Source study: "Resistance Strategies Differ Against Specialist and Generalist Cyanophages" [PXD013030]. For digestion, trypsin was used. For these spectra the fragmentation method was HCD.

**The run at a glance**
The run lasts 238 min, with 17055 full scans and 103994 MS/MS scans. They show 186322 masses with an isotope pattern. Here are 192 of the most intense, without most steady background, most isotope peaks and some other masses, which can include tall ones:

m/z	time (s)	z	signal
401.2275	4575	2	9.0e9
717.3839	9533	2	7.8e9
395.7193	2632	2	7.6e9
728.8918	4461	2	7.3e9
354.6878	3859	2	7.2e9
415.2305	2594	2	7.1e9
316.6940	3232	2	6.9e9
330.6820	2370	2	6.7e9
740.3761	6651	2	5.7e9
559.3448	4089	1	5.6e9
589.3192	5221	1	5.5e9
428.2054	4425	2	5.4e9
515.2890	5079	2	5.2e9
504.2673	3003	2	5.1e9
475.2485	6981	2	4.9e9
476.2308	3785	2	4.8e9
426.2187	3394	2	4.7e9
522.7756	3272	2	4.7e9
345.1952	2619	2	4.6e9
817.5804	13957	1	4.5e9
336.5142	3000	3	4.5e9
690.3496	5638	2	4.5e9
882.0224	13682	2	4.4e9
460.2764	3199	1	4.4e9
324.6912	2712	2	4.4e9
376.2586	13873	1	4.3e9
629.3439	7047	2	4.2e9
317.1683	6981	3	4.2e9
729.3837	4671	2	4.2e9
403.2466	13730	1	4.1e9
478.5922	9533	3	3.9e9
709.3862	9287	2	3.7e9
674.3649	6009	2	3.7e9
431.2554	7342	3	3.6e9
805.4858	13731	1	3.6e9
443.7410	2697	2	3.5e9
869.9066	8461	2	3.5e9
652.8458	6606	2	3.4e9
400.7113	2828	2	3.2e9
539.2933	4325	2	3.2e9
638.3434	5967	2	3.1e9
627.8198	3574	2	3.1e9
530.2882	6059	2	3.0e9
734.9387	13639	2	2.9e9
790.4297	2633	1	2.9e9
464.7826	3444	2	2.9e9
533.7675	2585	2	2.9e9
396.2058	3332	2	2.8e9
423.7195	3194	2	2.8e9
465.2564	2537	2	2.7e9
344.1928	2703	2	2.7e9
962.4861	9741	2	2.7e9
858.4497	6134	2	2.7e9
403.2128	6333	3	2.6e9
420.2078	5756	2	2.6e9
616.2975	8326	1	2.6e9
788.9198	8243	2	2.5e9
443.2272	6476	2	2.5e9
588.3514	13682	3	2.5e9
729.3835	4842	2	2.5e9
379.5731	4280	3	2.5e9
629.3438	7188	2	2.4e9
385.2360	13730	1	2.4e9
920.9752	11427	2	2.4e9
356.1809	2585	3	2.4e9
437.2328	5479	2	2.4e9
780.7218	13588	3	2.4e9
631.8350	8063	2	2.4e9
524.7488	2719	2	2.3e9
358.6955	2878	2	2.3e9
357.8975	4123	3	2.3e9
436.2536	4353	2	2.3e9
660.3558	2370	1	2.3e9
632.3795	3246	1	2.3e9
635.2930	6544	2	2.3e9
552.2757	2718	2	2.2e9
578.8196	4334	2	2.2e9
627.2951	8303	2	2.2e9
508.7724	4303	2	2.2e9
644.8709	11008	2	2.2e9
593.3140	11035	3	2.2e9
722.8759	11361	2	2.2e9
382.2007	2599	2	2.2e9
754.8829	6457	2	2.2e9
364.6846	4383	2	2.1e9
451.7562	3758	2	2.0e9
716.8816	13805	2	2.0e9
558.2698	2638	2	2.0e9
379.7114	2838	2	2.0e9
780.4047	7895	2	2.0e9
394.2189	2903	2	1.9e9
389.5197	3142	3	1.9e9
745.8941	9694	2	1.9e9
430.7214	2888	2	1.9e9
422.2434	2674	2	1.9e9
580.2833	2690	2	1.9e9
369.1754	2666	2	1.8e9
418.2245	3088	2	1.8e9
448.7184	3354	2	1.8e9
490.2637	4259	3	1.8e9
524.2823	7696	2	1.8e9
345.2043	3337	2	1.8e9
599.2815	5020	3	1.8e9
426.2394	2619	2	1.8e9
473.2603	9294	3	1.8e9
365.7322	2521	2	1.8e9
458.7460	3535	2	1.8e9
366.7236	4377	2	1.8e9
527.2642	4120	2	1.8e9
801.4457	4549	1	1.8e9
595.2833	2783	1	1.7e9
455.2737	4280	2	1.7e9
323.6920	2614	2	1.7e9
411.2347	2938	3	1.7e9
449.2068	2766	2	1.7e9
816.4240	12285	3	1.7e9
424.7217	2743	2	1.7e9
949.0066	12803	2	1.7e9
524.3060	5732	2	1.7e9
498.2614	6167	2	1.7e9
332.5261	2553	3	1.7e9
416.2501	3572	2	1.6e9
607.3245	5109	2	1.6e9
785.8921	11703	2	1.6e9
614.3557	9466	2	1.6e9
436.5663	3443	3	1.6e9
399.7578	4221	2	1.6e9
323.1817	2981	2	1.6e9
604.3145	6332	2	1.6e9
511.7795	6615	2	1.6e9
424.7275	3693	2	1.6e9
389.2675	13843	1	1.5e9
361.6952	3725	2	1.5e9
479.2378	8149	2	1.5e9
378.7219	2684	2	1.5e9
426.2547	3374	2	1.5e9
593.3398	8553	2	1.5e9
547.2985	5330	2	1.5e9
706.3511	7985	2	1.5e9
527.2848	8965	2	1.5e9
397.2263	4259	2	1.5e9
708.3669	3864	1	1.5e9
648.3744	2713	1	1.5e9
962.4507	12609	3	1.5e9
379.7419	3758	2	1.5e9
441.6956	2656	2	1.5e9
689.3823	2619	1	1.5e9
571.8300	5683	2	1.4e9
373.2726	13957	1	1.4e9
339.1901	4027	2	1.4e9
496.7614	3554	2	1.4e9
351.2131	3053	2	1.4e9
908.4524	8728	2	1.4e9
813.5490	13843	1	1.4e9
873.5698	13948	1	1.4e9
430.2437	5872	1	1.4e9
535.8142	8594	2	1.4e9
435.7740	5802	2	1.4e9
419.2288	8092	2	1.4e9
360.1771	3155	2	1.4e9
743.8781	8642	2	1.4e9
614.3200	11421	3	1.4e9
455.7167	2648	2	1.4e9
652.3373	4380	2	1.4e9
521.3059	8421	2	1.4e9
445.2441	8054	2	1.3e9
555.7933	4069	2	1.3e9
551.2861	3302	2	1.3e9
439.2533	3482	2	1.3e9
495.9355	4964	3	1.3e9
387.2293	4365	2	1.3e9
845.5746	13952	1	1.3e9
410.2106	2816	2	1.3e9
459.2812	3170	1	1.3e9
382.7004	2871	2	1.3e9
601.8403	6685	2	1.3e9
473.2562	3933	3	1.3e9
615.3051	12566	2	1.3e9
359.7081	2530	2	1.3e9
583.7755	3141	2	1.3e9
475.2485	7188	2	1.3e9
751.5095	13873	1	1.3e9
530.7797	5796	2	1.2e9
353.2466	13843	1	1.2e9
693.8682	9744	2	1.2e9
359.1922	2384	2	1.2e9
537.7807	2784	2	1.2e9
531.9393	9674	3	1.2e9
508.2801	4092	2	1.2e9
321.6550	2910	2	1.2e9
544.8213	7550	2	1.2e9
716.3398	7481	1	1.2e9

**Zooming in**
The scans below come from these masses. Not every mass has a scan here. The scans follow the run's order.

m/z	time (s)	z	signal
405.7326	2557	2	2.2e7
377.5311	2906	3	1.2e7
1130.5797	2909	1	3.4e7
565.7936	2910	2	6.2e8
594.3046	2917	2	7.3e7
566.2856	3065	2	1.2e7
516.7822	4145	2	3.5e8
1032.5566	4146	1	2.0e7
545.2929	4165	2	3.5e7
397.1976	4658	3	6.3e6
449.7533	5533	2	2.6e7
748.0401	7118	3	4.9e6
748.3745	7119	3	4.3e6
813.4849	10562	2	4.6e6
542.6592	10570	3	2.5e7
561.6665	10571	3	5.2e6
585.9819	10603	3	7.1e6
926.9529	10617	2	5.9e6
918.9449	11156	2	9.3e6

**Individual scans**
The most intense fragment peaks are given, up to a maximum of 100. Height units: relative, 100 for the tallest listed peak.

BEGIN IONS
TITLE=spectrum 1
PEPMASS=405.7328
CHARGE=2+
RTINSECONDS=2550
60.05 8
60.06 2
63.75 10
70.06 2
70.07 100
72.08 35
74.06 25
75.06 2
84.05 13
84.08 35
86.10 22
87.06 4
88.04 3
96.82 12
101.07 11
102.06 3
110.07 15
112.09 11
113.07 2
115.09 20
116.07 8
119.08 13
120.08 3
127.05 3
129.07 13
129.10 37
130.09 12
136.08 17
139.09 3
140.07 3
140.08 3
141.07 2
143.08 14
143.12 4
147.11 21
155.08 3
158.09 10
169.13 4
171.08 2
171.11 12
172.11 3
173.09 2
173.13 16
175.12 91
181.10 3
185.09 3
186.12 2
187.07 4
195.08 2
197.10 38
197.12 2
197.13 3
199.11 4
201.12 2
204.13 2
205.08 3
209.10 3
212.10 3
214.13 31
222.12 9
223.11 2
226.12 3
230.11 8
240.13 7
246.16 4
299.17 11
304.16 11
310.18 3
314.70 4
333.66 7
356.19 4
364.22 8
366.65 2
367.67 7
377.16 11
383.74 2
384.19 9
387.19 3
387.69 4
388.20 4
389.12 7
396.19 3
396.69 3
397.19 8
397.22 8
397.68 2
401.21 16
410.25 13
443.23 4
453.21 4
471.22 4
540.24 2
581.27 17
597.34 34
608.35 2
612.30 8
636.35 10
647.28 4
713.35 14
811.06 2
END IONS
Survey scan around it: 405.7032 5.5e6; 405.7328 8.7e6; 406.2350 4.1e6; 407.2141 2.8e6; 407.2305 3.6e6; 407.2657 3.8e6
Leading candidate: GRPVPER
Conf.: 85%
Alternatives: none
Peaks accounted for:
70.07	P immonium
72.08	V immonium
84.05	E-H2O immonium
102.06	E immonium
112.09	R-NH3 immonium
158.09	y1-NH3
169.13	internal PV-CO
175.12	y1
197.10	b2-NH3
197.13	internal PV
214.13	b2
299.17	y5++
304.16	y2
384.19	y3-NH3
397.22	parent-NH3++
401.21	y3
410.25	b4
597.34	y5
608.35	a6
636.35	b6

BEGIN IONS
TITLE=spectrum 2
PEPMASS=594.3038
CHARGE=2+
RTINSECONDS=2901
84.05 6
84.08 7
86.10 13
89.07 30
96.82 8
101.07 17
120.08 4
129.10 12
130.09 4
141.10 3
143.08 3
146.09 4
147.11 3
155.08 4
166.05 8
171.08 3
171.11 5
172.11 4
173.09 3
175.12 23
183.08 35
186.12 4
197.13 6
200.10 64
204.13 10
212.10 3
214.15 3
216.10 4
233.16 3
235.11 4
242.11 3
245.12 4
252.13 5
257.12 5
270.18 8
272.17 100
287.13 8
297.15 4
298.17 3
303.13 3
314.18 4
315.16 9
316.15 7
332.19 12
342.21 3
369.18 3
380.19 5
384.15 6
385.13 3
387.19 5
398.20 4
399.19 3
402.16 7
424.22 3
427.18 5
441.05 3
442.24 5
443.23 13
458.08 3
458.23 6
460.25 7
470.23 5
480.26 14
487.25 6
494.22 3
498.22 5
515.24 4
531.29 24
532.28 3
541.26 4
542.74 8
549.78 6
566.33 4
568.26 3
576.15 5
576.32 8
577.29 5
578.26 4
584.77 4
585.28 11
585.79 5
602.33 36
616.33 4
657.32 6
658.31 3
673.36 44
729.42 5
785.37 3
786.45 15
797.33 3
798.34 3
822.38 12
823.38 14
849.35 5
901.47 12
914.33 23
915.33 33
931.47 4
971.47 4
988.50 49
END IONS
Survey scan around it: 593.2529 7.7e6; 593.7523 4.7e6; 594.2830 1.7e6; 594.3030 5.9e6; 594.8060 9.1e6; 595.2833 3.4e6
Leading candidate: unknown

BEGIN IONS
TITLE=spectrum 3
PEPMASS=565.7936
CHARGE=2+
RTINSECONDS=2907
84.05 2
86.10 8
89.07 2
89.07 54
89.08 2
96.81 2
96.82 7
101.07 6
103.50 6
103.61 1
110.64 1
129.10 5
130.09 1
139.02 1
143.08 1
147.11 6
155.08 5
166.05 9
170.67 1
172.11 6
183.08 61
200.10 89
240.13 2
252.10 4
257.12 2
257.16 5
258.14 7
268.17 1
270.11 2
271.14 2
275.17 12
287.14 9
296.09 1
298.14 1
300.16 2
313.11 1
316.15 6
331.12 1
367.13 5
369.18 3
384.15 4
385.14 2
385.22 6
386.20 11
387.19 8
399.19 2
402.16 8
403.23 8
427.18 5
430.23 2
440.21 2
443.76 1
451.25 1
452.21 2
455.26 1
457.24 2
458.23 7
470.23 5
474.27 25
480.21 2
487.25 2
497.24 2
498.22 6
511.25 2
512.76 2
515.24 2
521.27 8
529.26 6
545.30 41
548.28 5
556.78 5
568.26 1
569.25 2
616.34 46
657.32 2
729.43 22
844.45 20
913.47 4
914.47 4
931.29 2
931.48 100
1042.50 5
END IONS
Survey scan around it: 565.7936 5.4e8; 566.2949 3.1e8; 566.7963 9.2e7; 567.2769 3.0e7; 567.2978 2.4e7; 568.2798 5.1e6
Leading candidate: AQSDLAAAQQK
Conf.: 99%
Alternatives: none
Peaks accounted for:
84.05	Q-NH3 immonium
86.10	L/I immonium
101.07	Q immonium
129.10	y1-H2O
130.09	y1-NH3
143.08	internal AA
147.11	y1
172.11	a2
183.08	b2-NH3
200.10	b2
257.12	internal QQ
257.16	y2-H2O
258.14	y2-NH3
270.11	b3-NH3
271.14	internal AAQ
275.17	y2
287.14	b3
298.14	internal SDL-H2O
300.16	internal DLA
313.11	internal QSD-H2O
316.15	internal SDL
331.12	internal QSD
384.15	b4-H2O
385.14	b4-NH3
385.22	y3-H2O
386.20	y3-NH3
387.19	internal SDLA
402.16	b4
403.23	y3
457.24	y4-NH3
474.27	y4
487.25	a5
497.24	b5-H2O
498.22	b5-NH3
515.24	b5
521.27	y10-H2O++
545.30	y5
556.78	parent-H2O++
569.25	b6-NH3
616.34	y6
657.32	b7
729.43	y7
844.45	y8
913.47	y9-H2O
914.47	y9-H2O isotope
931.48	y9

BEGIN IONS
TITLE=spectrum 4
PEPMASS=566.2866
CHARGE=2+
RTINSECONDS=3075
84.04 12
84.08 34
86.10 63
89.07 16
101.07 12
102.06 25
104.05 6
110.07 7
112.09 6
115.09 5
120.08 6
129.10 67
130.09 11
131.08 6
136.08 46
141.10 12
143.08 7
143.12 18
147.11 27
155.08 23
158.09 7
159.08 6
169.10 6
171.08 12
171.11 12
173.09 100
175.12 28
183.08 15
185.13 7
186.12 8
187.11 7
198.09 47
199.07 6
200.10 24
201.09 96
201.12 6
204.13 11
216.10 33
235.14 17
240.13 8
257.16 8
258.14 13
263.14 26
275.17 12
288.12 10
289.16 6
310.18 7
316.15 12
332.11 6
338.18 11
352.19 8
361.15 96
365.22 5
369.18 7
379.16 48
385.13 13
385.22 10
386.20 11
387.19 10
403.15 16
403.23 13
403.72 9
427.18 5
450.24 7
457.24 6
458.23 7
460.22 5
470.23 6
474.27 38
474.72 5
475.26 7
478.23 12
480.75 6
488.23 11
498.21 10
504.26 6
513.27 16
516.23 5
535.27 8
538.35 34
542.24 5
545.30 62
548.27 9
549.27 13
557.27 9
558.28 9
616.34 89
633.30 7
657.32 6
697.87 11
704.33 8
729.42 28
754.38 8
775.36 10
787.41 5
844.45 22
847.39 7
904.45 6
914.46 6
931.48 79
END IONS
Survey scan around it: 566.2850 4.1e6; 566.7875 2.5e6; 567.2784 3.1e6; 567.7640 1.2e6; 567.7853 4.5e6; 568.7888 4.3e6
Compared with scan 3, this peptide measures about 0.99 Da heavier. Recurring here: that scan's y2, y3, y4, y5, y6, y7, y8 and y9. Shifted by that mass: scan 3's b2 to 201.09, b3 to 288.12, b4 to 403.15, b5 to 516.23.
Leading candidate: AQ[Deamidated]SDLAAAQQK
Conf.: 98%
Alternatives: none
Peaks accounted for:
84.04	Q-NH3 immonium
84.08	K-NH3 immonium
86.10	L/I immonium
101.07	Q immonium
115.09	internal AA-CO
129.10	y1-H2O
130.09	y1-NH3
143.08	internal AA
147.11	y1
173.09	a2
183.08	b2-H2O
185.13	internal LA
200.10	internal AQ
201.09	b2
257.16	y2-H2O
258.14	y2-NH3
275.17	y2
288.12	b3
316.15	internal SDL
332.11	internal Q[Deamidated]SD
365.22	y7++
385.13	b4-H2O
385.22	y3-H2O
386.20	y3-NH3
387.19	internal SDLA
403.15	b4
403.23	y3
457.24	y4-NH3
474.27	y4
488.23	a5
498.21	b5-H2O
516.23	b5
545.30	y5
616.34	y6
729.42	y7
844.45	y8
914.46	y9-NH3
931.48	y9

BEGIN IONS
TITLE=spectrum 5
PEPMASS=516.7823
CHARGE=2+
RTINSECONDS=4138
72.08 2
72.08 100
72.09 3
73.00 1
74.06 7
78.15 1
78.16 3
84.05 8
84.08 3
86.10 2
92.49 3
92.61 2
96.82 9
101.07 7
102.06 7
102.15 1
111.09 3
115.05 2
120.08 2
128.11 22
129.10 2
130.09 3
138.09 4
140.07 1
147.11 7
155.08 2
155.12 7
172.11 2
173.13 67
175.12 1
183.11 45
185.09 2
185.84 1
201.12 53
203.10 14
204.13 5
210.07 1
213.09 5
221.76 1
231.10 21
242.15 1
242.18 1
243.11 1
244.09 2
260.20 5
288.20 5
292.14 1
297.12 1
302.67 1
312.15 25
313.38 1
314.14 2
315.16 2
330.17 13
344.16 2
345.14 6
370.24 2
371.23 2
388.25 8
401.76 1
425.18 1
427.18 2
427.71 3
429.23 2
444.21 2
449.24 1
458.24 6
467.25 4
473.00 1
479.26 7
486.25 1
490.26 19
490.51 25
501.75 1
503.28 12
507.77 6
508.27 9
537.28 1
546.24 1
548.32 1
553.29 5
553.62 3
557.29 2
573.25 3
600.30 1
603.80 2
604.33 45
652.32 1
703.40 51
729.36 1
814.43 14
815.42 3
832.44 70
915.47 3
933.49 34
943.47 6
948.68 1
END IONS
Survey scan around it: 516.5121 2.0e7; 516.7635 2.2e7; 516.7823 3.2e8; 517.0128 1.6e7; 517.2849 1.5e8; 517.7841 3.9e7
Leading candidate: VTEVTDQLK
Conf.: 99%
Alternatives: none
Peaks accounted for:
72.08	V immonium
74.06	T immonium
84.05	E-H2O immonium
84.08	K-NH3 immonium
86.10	L/I immonium
101.07	Q immonium
102.06	E immonium
129.10	y1-H2O
130.09	y1-NH3
147.11	y1
173.13	a2
183.11	b2-H2O
201.12	b2
203.10	internal TE-CO
213.09	internal TE-H2O
231.10	internal TE
242.15	internal QL
242.18	y2-H2O
244.09	internal DQ
260.20	y2
302.67	y5++
312.15	b3-H2O
330.17	b3
345.14	internal TDQ
370.24	y3-H2O
371.23	y3-NH3
388.25	y3
429.23	b4
444.21	internal VTDQ
458.24	y8-H2O++
467.25	y8++
486.25	y4-NH3
503.28	y4
507.77	parent-H2O++
508.27	parent-NH3++
604.33	y5
703.40	y6
814.43	y7-H2O
815.42	y7-NH3
832.44	y7
915.47	y8-H2O
933.49	y8

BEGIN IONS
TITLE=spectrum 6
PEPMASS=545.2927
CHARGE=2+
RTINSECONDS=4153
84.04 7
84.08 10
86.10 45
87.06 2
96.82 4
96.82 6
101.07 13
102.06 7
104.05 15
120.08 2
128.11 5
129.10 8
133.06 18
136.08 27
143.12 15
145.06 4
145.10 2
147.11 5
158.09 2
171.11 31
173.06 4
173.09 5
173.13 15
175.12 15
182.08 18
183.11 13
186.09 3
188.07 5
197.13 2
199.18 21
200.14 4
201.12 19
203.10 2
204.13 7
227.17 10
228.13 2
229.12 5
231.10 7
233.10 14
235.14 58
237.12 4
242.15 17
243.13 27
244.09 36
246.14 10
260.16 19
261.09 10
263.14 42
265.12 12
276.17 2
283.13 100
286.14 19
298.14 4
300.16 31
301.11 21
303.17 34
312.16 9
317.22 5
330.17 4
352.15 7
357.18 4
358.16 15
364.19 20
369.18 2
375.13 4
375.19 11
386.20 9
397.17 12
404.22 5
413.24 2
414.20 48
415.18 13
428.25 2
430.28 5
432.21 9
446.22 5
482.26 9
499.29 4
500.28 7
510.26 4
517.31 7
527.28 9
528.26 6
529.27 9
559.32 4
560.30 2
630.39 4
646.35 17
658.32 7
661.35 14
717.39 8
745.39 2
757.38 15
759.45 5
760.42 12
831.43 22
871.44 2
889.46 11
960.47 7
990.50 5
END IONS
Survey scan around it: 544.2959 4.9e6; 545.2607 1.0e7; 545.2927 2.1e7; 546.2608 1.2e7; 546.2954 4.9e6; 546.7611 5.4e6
Leading candidate: unknown

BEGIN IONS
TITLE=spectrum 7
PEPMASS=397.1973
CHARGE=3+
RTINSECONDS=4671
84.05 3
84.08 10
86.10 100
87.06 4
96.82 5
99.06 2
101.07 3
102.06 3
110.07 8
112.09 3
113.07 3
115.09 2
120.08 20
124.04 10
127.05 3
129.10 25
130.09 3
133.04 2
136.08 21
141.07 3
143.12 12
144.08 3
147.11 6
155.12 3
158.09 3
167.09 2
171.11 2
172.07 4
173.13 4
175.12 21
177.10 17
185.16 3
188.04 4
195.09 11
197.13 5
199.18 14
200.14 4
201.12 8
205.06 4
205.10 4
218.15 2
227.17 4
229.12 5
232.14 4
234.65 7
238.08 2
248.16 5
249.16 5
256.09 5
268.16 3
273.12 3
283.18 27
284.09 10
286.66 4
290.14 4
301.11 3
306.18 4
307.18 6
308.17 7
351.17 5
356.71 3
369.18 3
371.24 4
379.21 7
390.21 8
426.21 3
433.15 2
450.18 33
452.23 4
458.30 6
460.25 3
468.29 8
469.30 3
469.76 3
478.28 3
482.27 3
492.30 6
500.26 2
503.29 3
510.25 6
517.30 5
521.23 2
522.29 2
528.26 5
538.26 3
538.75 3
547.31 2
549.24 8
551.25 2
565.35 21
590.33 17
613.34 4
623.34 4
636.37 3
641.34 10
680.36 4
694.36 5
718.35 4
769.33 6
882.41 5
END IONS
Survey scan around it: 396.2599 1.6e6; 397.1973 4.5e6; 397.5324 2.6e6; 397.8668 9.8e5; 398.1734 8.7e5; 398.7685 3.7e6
Leading candidate: IGHLGYVC[Carbamidomethyl]DR
Conf.: 99%
Alternatives: none
Peaks accounted for:
86.10	L/I immonium
110.07	H immonium
112.09	R-NH3 immonium
133.04	C(cam) immonium
136.08	Y immonium
143.12	a2
158.09	y1-NH3
171.11	b2
175.12	y1
273.12	y2-NH3
290.14	y2
308.17	b3
433.15	y3-NH3
450.18	y3
478.28	b5
538.75	y9++
549.24	y4
613.34	a6
641.34	b6
769.33	y6
882.41	y7

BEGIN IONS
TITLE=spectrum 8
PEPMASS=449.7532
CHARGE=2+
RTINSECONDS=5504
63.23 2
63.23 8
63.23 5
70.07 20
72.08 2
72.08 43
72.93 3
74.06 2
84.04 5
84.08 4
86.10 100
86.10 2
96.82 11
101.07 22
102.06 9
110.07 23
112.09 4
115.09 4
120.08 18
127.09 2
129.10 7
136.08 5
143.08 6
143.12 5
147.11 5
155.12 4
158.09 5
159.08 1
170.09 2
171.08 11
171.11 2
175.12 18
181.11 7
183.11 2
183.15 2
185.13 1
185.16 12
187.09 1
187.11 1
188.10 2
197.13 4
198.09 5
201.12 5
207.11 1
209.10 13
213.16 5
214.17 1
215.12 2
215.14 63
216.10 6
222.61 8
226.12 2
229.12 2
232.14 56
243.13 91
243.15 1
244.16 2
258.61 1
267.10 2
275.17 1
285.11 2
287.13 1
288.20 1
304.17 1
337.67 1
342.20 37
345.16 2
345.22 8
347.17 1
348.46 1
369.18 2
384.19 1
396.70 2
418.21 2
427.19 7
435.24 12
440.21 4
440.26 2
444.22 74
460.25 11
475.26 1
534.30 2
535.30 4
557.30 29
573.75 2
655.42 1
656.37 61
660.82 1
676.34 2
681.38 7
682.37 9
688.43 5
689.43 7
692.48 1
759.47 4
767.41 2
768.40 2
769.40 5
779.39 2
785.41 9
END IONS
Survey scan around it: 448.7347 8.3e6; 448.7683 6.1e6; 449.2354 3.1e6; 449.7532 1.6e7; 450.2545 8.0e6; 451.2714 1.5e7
Leading candidate: LEVIPDGR
Conf.: 99%
Alternatives: none
Peaks accounted for:
70.07	P immonium
72.08	V immonium
84.04	E-H2O immonium
86.10	L/I immonium
102.06	E immonium
112.09	R-NH3 immonium
158.09	y1-NH3
175.12	y1
185.16	internal VI-CO
201.12	internal EV-CO
213.16	internal VI
215.14	a2
222.61	y4++
229.12	internal EV
232.14	y2
243.13	b2
342.20	b3
347.17	y3
427.19	y4-NH3
444.22	y4
557.30	y5
656.37	y6
767.41	y7-H2O
785.41	y7

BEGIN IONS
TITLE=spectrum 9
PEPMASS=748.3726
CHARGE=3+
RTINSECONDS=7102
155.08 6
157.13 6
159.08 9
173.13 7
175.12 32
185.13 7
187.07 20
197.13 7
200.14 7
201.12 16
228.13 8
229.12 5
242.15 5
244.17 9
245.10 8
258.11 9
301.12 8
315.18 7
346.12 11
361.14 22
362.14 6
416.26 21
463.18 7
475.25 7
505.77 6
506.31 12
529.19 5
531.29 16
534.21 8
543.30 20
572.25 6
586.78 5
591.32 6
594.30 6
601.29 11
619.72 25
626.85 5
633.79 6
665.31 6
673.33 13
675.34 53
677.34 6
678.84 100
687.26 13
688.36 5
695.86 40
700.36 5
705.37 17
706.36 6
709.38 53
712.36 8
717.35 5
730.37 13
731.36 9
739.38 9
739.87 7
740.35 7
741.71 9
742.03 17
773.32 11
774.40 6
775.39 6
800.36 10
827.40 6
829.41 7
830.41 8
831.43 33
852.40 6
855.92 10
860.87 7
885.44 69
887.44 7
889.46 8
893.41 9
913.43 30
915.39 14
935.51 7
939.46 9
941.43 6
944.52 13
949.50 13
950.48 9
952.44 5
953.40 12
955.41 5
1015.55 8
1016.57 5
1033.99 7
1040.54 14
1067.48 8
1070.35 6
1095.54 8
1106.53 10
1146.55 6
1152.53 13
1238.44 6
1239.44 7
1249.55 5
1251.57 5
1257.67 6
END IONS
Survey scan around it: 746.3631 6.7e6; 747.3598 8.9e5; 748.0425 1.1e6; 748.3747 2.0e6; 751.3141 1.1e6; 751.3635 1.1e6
Leading candidate: RSEQGVLDC[Carbamidomethyl]RPISPDDLQR picked at isotope +2
Conf.: 85%
Alternatives: none
Peaks accounted for:
175.12	y1
416.26	y3
531.29	y4
601.29	b10++
678.84	y11++
706.36	b12++
741.71	parent-H2O+++
742.03	parent-NH3+++
855.92	b15++
885.44	b8
913.43	b16++
1033.99	b18++
1040.54	y9

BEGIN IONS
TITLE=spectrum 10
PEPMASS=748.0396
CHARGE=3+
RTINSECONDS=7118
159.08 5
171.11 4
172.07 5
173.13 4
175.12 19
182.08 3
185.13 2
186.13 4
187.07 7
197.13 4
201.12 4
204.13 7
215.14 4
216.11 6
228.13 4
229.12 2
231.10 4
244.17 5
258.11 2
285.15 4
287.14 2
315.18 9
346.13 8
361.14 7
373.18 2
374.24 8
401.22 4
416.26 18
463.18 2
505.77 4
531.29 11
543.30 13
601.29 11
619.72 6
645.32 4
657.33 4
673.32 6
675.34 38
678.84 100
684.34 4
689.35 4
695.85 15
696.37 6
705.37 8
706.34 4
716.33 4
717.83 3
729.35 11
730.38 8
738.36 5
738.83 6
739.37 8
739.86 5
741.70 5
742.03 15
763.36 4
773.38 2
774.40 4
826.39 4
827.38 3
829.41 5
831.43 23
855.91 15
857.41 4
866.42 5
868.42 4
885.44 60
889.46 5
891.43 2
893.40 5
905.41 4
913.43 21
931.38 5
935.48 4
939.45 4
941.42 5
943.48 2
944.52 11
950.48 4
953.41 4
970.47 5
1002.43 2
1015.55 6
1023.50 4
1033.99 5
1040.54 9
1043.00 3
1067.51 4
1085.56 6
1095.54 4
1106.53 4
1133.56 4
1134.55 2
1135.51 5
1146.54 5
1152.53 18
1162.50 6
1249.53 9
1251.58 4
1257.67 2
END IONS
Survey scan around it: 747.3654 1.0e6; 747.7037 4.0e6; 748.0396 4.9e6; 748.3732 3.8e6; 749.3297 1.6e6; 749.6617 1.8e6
Leading candidate: RSEQGVLDC[Carbamidomethyl]RPISPDDLQR picked at isotope +1
Conf.: 99%
Alternatives: none
Peaks accounted for:
175.12	y1
285.15	internal QGV
373.18	b3
416.26	y3
531.29	y4
601.29	b10++
657.33	b6
678.84	y11++
741.70	parent-H2O+++
742.03	parent-NH3+++
855.91	b15++
868.42	b8-NH3
885.44	b8
913.43	b16++
943.48	y8
1023.50	y9-NH3
1033.99	b18++
1040.54	y9
1043.00	y18++

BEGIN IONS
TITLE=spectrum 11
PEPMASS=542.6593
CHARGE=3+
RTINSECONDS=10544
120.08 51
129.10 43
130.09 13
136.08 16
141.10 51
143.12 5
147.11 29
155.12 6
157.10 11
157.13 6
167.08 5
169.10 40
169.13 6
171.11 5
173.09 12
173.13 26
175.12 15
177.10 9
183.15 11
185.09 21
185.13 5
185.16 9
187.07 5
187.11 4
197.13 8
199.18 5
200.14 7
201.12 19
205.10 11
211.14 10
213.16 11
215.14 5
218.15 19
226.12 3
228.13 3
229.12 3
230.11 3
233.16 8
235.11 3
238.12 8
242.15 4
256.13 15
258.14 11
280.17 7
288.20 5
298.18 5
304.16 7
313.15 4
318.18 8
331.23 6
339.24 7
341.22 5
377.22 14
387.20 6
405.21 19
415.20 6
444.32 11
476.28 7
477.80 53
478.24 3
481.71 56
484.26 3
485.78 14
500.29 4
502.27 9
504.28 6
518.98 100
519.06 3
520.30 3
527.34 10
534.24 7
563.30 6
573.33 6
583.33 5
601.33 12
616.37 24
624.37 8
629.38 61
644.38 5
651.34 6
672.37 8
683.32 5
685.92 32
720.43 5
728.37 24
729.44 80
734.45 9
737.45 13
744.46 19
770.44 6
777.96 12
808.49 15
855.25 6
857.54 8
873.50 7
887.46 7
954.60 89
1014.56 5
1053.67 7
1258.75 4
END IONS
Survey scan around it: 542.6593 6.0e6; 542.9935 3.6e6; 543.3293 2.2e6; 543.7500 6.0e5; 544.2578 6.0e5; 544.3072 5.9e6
Leading candidate: APSLGFVPLKGDILAK
Conf.: 99%
Alternatives: none
Peaks accounted for:
120.08	F immonium
129.10	y1-H2O
130.09	y1-NH3
141.10	a2
143.12	internal LG-CO
147.11	y1
157.10	internal PS-CO
157.13	internal LA-CO
167.08	internal PS-H2O
169.10	b2
169.13	internal VP-CO
171.11	internal LG
177.10	internal GF-CO
183.15	internal PL-CO
185.09	internal PS
185.13	internal LA
197.13	internal VP
200.14	y2-H2O
201.12	y2-NH3
205.10	internal GF
211.14	internal PL
218.15	y2
228.13	a3
229.12	internal DI
238.12	b3-H2O
256.13	b3
258.14	internal SLG
280.17	internal PSL-H2O
298.18	internal PSL
304.16	internal GFV
318.18	internal LGF
331.23	y3
339.24	internal PLK
405.21	internal SLGF
444.32	y4
477.80	y9++
502.27	internal PSLGF
518.98	y15+++
527.34	y10++
601.33	internal PSLGFV
616.37	y6
624.37	internal PLKGDI
629.38	y12++
644.38	a7
672.37	b7
685.92	y13++
720.43	y14-H2O++
729.44	y14++
744.46	y7
777.96	y15++
857.54	y8
954.60	y9
1053.67	y10

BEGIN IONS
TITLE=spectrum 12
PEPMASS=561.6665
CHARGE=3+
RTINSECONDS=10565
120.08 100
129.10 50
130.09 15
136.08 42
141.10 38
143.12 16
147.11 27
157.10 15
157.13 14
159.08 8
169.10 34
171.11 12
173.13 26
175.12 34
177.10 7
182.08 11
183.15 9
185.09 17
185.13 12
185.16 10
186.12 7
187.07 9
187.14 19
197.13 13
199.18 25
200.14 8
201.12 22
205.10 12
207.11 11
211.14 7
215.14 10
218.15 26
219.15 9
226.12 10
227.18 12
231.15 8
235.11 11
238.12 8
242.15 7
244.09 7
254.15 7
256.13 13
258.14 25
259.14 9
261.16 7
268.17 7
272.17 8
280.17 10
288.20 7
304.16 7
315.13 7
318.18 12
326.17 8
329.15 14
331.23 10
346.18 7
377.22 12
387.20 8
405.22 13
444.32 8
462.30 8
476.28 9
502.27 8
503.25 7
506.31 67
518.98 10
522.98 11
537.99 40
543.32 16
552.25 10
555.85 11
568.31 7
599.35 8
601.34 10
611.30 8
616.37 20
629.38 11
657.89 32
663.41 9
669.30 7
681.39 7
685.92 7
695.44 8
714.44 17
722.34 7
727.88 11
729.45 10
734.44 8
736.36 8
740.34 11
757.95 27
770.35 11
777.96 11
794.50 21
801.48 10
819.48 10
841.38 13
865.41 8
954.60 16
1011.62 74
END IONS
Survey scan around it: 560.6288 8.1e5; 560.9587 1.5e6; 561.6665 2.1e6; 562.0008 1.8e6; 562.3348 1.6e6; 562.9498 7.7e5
Against scan 11, the neutral mass is about 57.02 Da heavier. Recurring here: scan 11's b2, b3, y1, y2, y3, y4 and y6. Shifted by that mass, divided by the ion's charge: scan 11's y7 to 801.48, y9 to 1011.62, y9++ to 506.31, y10++ to 555.85, y12++ to 657.89.
Leading candidate: APSLGFVPLK[Carbamidomethyl]GDILAK
Conf.: 70%
Alternatives: none
Peaks accounted for:
120.08	F immonium
129.10	y1-H2O
130.09	y1-NH3
141.10	a2
147.11	y1
169.10	b2
200.14	y2-H2O
201.12	y2-NH3
218.15	y2
238.12	b3-H2O
256.13	b3
258.14	internal SLG
304.16	internal GFV
318.18	internal LGF
331.23	y3
405.22	internal SLGF
444.32	y4
502.27	internal PSLGF
506.31	y9++
537.99	y15+++
555.85	y10++
568.31	internal PLK[Carbamidomethyl]GD
601.34	internal PSLGFV
616.37	y6
629.38	y11++
657.89	y12++
681.39	internal PLK[Carbamidomethyl]GDI
714.44	y13++
757.95	y14++
801.48	y7
1011.62	y9

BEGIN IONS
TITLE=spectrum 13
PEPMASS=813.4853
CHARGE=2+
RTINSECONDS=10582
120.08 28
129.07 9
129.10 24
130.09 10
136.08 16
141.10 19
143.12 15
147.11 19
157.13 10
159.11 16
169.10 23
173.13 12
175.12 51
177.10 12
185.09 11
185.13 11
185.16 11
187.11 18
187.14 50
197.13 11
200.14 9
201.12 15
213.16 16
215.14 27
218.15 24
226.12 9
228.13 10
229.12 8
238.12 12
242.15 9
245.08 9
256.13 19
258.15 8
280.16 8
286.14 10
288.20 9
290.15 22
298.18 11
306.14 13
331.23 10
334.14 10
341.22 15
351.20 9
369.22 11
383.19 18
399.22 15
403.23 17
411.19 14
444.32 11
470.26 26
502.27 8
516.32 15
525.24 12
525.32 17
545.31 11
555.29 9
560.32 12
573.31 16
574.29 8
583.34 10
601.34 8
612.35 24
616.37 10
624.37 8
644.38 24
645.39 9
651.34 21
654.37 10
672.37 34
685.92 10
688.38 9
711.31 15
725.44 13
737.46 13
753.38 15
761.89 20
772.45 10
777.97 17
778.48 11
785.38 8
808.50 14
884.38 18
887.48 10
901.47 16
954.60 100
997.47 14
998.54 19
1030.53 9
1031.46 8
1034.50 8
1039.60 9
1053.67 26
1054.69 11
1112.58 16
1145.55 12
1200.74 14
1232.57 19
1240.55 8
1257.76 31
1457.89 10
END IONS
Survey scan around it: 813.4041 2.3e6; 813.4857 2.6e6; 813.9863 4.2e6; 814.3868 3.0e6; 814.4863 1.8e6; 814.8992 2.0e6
The same neutral mass as scan 11, at another charge. The peaks in common include scan 11's y2, y3, y4, y6, y9, y10, y13++ and y15++.
Leading candidate: APSLGFVPLKGDILAK
Conf.: 99%
Alternatives: none
Peaks accounted for:
120.08	F immonium
129.10	y1-H2O
130.09	y1-NH3
141.10	a2
147.11	y1
169.10	b2
200.14	y2-H2O
201.12	y2-NH3
218.15	y2
228.13	a3
238.12	b3-H2O
256.13	b3
258.15	internal SLG
280.16	internal PSL-H2O
286.14	internal GDI
298.18	internal PSL
331.23	y3
341.22	a4
351.20	b4-H2O
369.22	b4
399.22	internal GDIL
444.32	y4
525.32	b11-H2O++
545.31	a6
555.29	b6-H2O
573.31	b6
616.37	y6
624.37	internal PLKGDI
644.38	a7
654.37	b7-H2O
672.37	b7
685.92	y13++
777.97	y15++
954.60	y9
1053.67	y10
1200.74	y11
1257.76	y12
1457.89	y14

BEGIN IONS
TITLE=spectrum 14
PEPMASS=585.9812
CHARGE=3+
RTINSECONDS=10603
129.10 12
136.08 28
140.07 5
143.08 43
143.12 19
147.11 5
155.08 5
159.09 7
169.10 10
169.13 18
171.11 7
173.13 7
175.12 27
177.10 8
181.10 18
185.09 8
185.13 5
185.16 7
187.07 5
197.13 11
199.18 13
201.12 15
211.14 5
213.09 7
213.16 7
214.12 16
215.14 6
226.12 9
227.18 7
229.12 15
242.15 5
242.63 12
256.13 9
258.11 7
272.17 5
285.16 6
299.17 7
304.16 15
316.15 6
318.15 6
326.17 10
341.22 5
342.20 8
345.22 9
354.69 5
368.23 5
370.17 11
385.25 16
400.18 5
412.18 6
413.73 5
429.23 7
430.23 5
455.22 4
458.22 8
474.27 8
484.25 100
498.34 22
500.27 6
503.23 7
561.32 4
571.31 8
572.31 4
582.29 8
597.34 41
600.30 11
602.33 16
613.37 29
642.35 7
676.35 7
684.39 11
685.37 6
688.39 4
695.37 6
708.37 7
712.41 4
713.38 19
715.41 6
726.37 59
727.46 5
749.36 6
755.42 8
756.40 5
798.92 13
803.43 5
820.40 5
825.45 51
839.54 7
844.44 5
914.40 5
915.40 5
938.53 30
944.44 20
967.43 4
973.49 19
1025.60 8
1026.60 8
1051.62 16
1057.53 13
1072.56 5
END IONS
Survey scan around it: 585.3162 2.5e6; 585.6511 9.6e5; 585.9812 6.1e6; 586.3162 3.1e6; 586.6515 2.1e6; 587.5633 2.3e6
Leading candidate: AGELSLGQSLDLPALDR picked at isotope +1
Conf.: 40%
Alternatives: none
Peaks accounted for:
175.12	y1
258.11	b3
430.23	a5
458.22	b5
474.27	y4
500.27	y9++
571.31	b6
684.39	y6
756.40	b8

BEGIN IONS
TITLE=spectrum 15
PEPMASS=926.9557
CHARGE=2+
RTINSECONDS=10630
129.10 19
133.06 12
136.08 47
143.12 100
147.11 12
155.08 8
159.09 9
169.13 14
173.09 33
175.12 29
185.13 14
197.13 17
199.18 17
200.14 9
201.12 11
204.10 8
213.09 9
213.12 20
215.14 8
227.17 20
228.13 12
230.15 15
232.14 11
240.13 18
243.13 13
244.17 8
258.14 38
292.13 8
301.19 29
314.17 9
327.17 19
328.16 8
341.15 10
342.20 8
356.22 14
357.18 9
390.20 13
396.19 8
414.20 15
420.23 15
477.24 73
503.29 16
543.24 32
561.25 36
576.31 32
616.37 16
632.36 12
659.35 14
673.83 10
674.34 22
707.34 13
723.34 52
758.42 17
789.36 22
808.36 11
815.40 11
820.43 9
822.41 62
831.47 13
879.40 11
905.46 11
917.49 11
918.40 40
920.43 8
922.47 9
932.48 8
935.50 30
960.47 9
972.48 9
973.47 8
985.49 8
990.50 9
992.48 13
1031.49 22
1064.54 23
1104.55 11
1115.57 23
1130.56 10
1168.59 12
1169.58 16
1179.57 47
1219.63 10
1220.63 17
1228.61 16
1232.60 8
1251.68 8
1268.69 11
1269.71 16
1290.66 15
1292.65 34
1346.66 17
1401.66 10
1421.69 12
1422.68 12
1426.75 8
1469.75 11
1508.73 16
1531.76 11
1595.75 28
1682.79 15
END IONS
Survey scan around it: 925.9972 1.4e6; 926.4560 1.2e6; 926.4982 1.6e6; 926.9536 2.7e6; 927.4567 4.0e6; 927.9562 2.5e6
Leading candidate: [Carbamidomethyl]-LSSSELDEIVM[Oxidation]VGGSTR
Conf.: 85%
Alternatives: none
Peaks accounted for:
143.12	a1
175.12	y1
215.14	internal EL-CO
230.15	a2
240.13	b2-H2O
243.13	internal EL
258.14	b2
327.17	b3-H2O
342.20	internal EIV
414.20	b4-H2O
477.24	y5
543.24	b5-H2O
561.25	b5
576.31	y6
659.35	y7-CH4SO
674.34	b6
723.34	y7
758.42	y8-CH4SO
789.36	b7
822.41	y8
917.49	y9-H2O
918.40	b8
935.50	y9
1031.49	b9
1064.54	y10
1115.57	y11-CH4SO
1130.56	b10
1179.57	y11
1292.65	y12
1421.69	y13
1508.73	y14
1531.76	y15-CH4SO
1595.75	y15
1682.79	y16

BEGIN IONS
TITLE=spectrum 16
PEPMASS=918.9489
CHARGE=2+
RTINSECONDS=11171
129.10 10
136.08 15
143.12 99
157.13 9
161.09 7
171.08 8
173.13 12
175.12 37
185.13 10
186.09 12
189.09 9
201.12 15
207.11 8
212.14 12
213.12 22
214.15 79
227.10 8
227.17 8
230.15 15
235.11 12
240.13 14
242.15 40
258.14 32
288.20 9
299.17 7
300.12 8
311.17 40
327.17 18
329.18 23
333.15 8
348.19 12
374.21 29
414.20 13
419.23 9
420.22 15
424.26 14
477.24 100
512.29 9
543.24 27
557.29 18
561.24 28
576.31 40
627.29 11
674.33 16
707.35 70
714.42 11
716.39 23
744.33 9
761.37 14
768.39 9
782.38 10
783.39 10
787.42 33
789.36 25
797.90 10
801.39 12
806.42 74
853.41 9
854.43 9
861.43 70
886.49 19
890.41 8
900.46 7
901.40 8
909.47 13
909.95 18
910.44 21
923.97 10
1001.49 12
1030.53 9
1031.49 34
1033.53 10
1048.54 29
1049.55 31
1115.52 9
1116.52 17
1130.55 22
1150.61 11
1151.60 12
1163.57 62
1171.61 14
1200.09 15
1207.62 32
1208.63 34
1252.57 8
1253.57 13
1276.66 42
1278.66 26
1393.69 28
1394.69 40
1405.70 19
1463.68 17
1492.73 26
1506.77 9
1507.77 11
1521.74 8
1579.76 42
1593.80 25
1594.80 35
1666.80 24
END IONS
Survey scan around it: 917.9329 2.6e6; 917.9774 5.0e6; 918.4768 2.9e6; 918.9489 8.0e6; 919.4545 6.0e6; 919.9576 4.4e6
Relative to scan 15, this peptide measures about 16.01 Da lighter. The peaks in common include that scan's b2, b6, b7, b9, b10, y1, y5 and y6. Moved by the same mass: that scan's y8 to 806.42, y10 to 1048.54, y11 to 1163.57, y12 to 1276.66, y13 to 1405.70.
Leading candidate: [Carbamidomethyl]-LSSSELDEIVMVGGSTR
Conf.: 80%
Alternatives: none
Peaks accounted for:
143.12	a1
161.09	internal ST-CO
171.08	internal ST-H2O
175.12	y1
189.09	internal ST
230.15	a2
240.13	b2-H2O
258.14	b2
327.17	b3-H2O
414.20	b4-H2O
420.22	y4
477.24	y5
543.24	b5-H2O
576.31	y6
674.33	b6
707.35	y7
789.36	b7
806.42	y8
909.95	parent-H2O++
910.44	parent-NH3++
1030.53	y10-H2O
1031.49	b9
1048.54	y10
1049.55	y10 isotope
1130.55	b10
1163.57	y11
1276.66	y12
1405.70	y13
1492.73	y14
1579.76	y15
1666.80	y16

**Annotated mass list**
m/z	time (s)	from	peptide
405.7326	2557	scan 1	GRPVPER
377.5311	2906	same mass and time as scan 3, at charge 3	AQSDLAAAQQK
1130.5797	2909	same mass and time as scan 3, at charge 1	AQSDLAAAQQK
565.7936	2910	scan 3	AQSDLAAAQQK
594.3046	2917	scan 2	no label
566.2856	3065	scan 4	AQ[Deamidated]SDLAAAQQK
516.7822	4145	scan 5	VTEVTDQLK
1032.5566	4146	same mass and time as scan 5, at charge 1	VTEVTDQLK
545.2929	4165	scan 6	no label
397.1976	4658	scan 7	IGHLGYVC[Carbamidomethyl]DR
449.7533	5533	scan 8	LEVIPDGR
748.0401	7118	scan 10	RSEQGVLDC[Carbamidomethyl]RPISPDDLQR picked at isotope +1
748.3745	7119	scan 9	RSEQGVLDC[Carbamidomethyl]RPISPDDLQR picked at isotope +2
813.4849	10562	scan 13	APSLGFVPLKGDILAK
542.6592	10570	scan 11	APSLGFVPLKGDILAK
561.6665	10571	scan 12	APSLGFVPLK[Carbamidomethyl]GDILAK (uncertain)
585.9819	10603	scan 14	AGELSLGQSLDLPALDR picked at isotope +1 (only a guess)
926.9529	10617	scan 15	[Carbamidomethyl]-LSSSELDEIVM[Oxidation]VGGSTR
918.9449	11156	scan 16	[Carbamidomethyl]-LSSSELDEIVMVGGSTR (uncertain)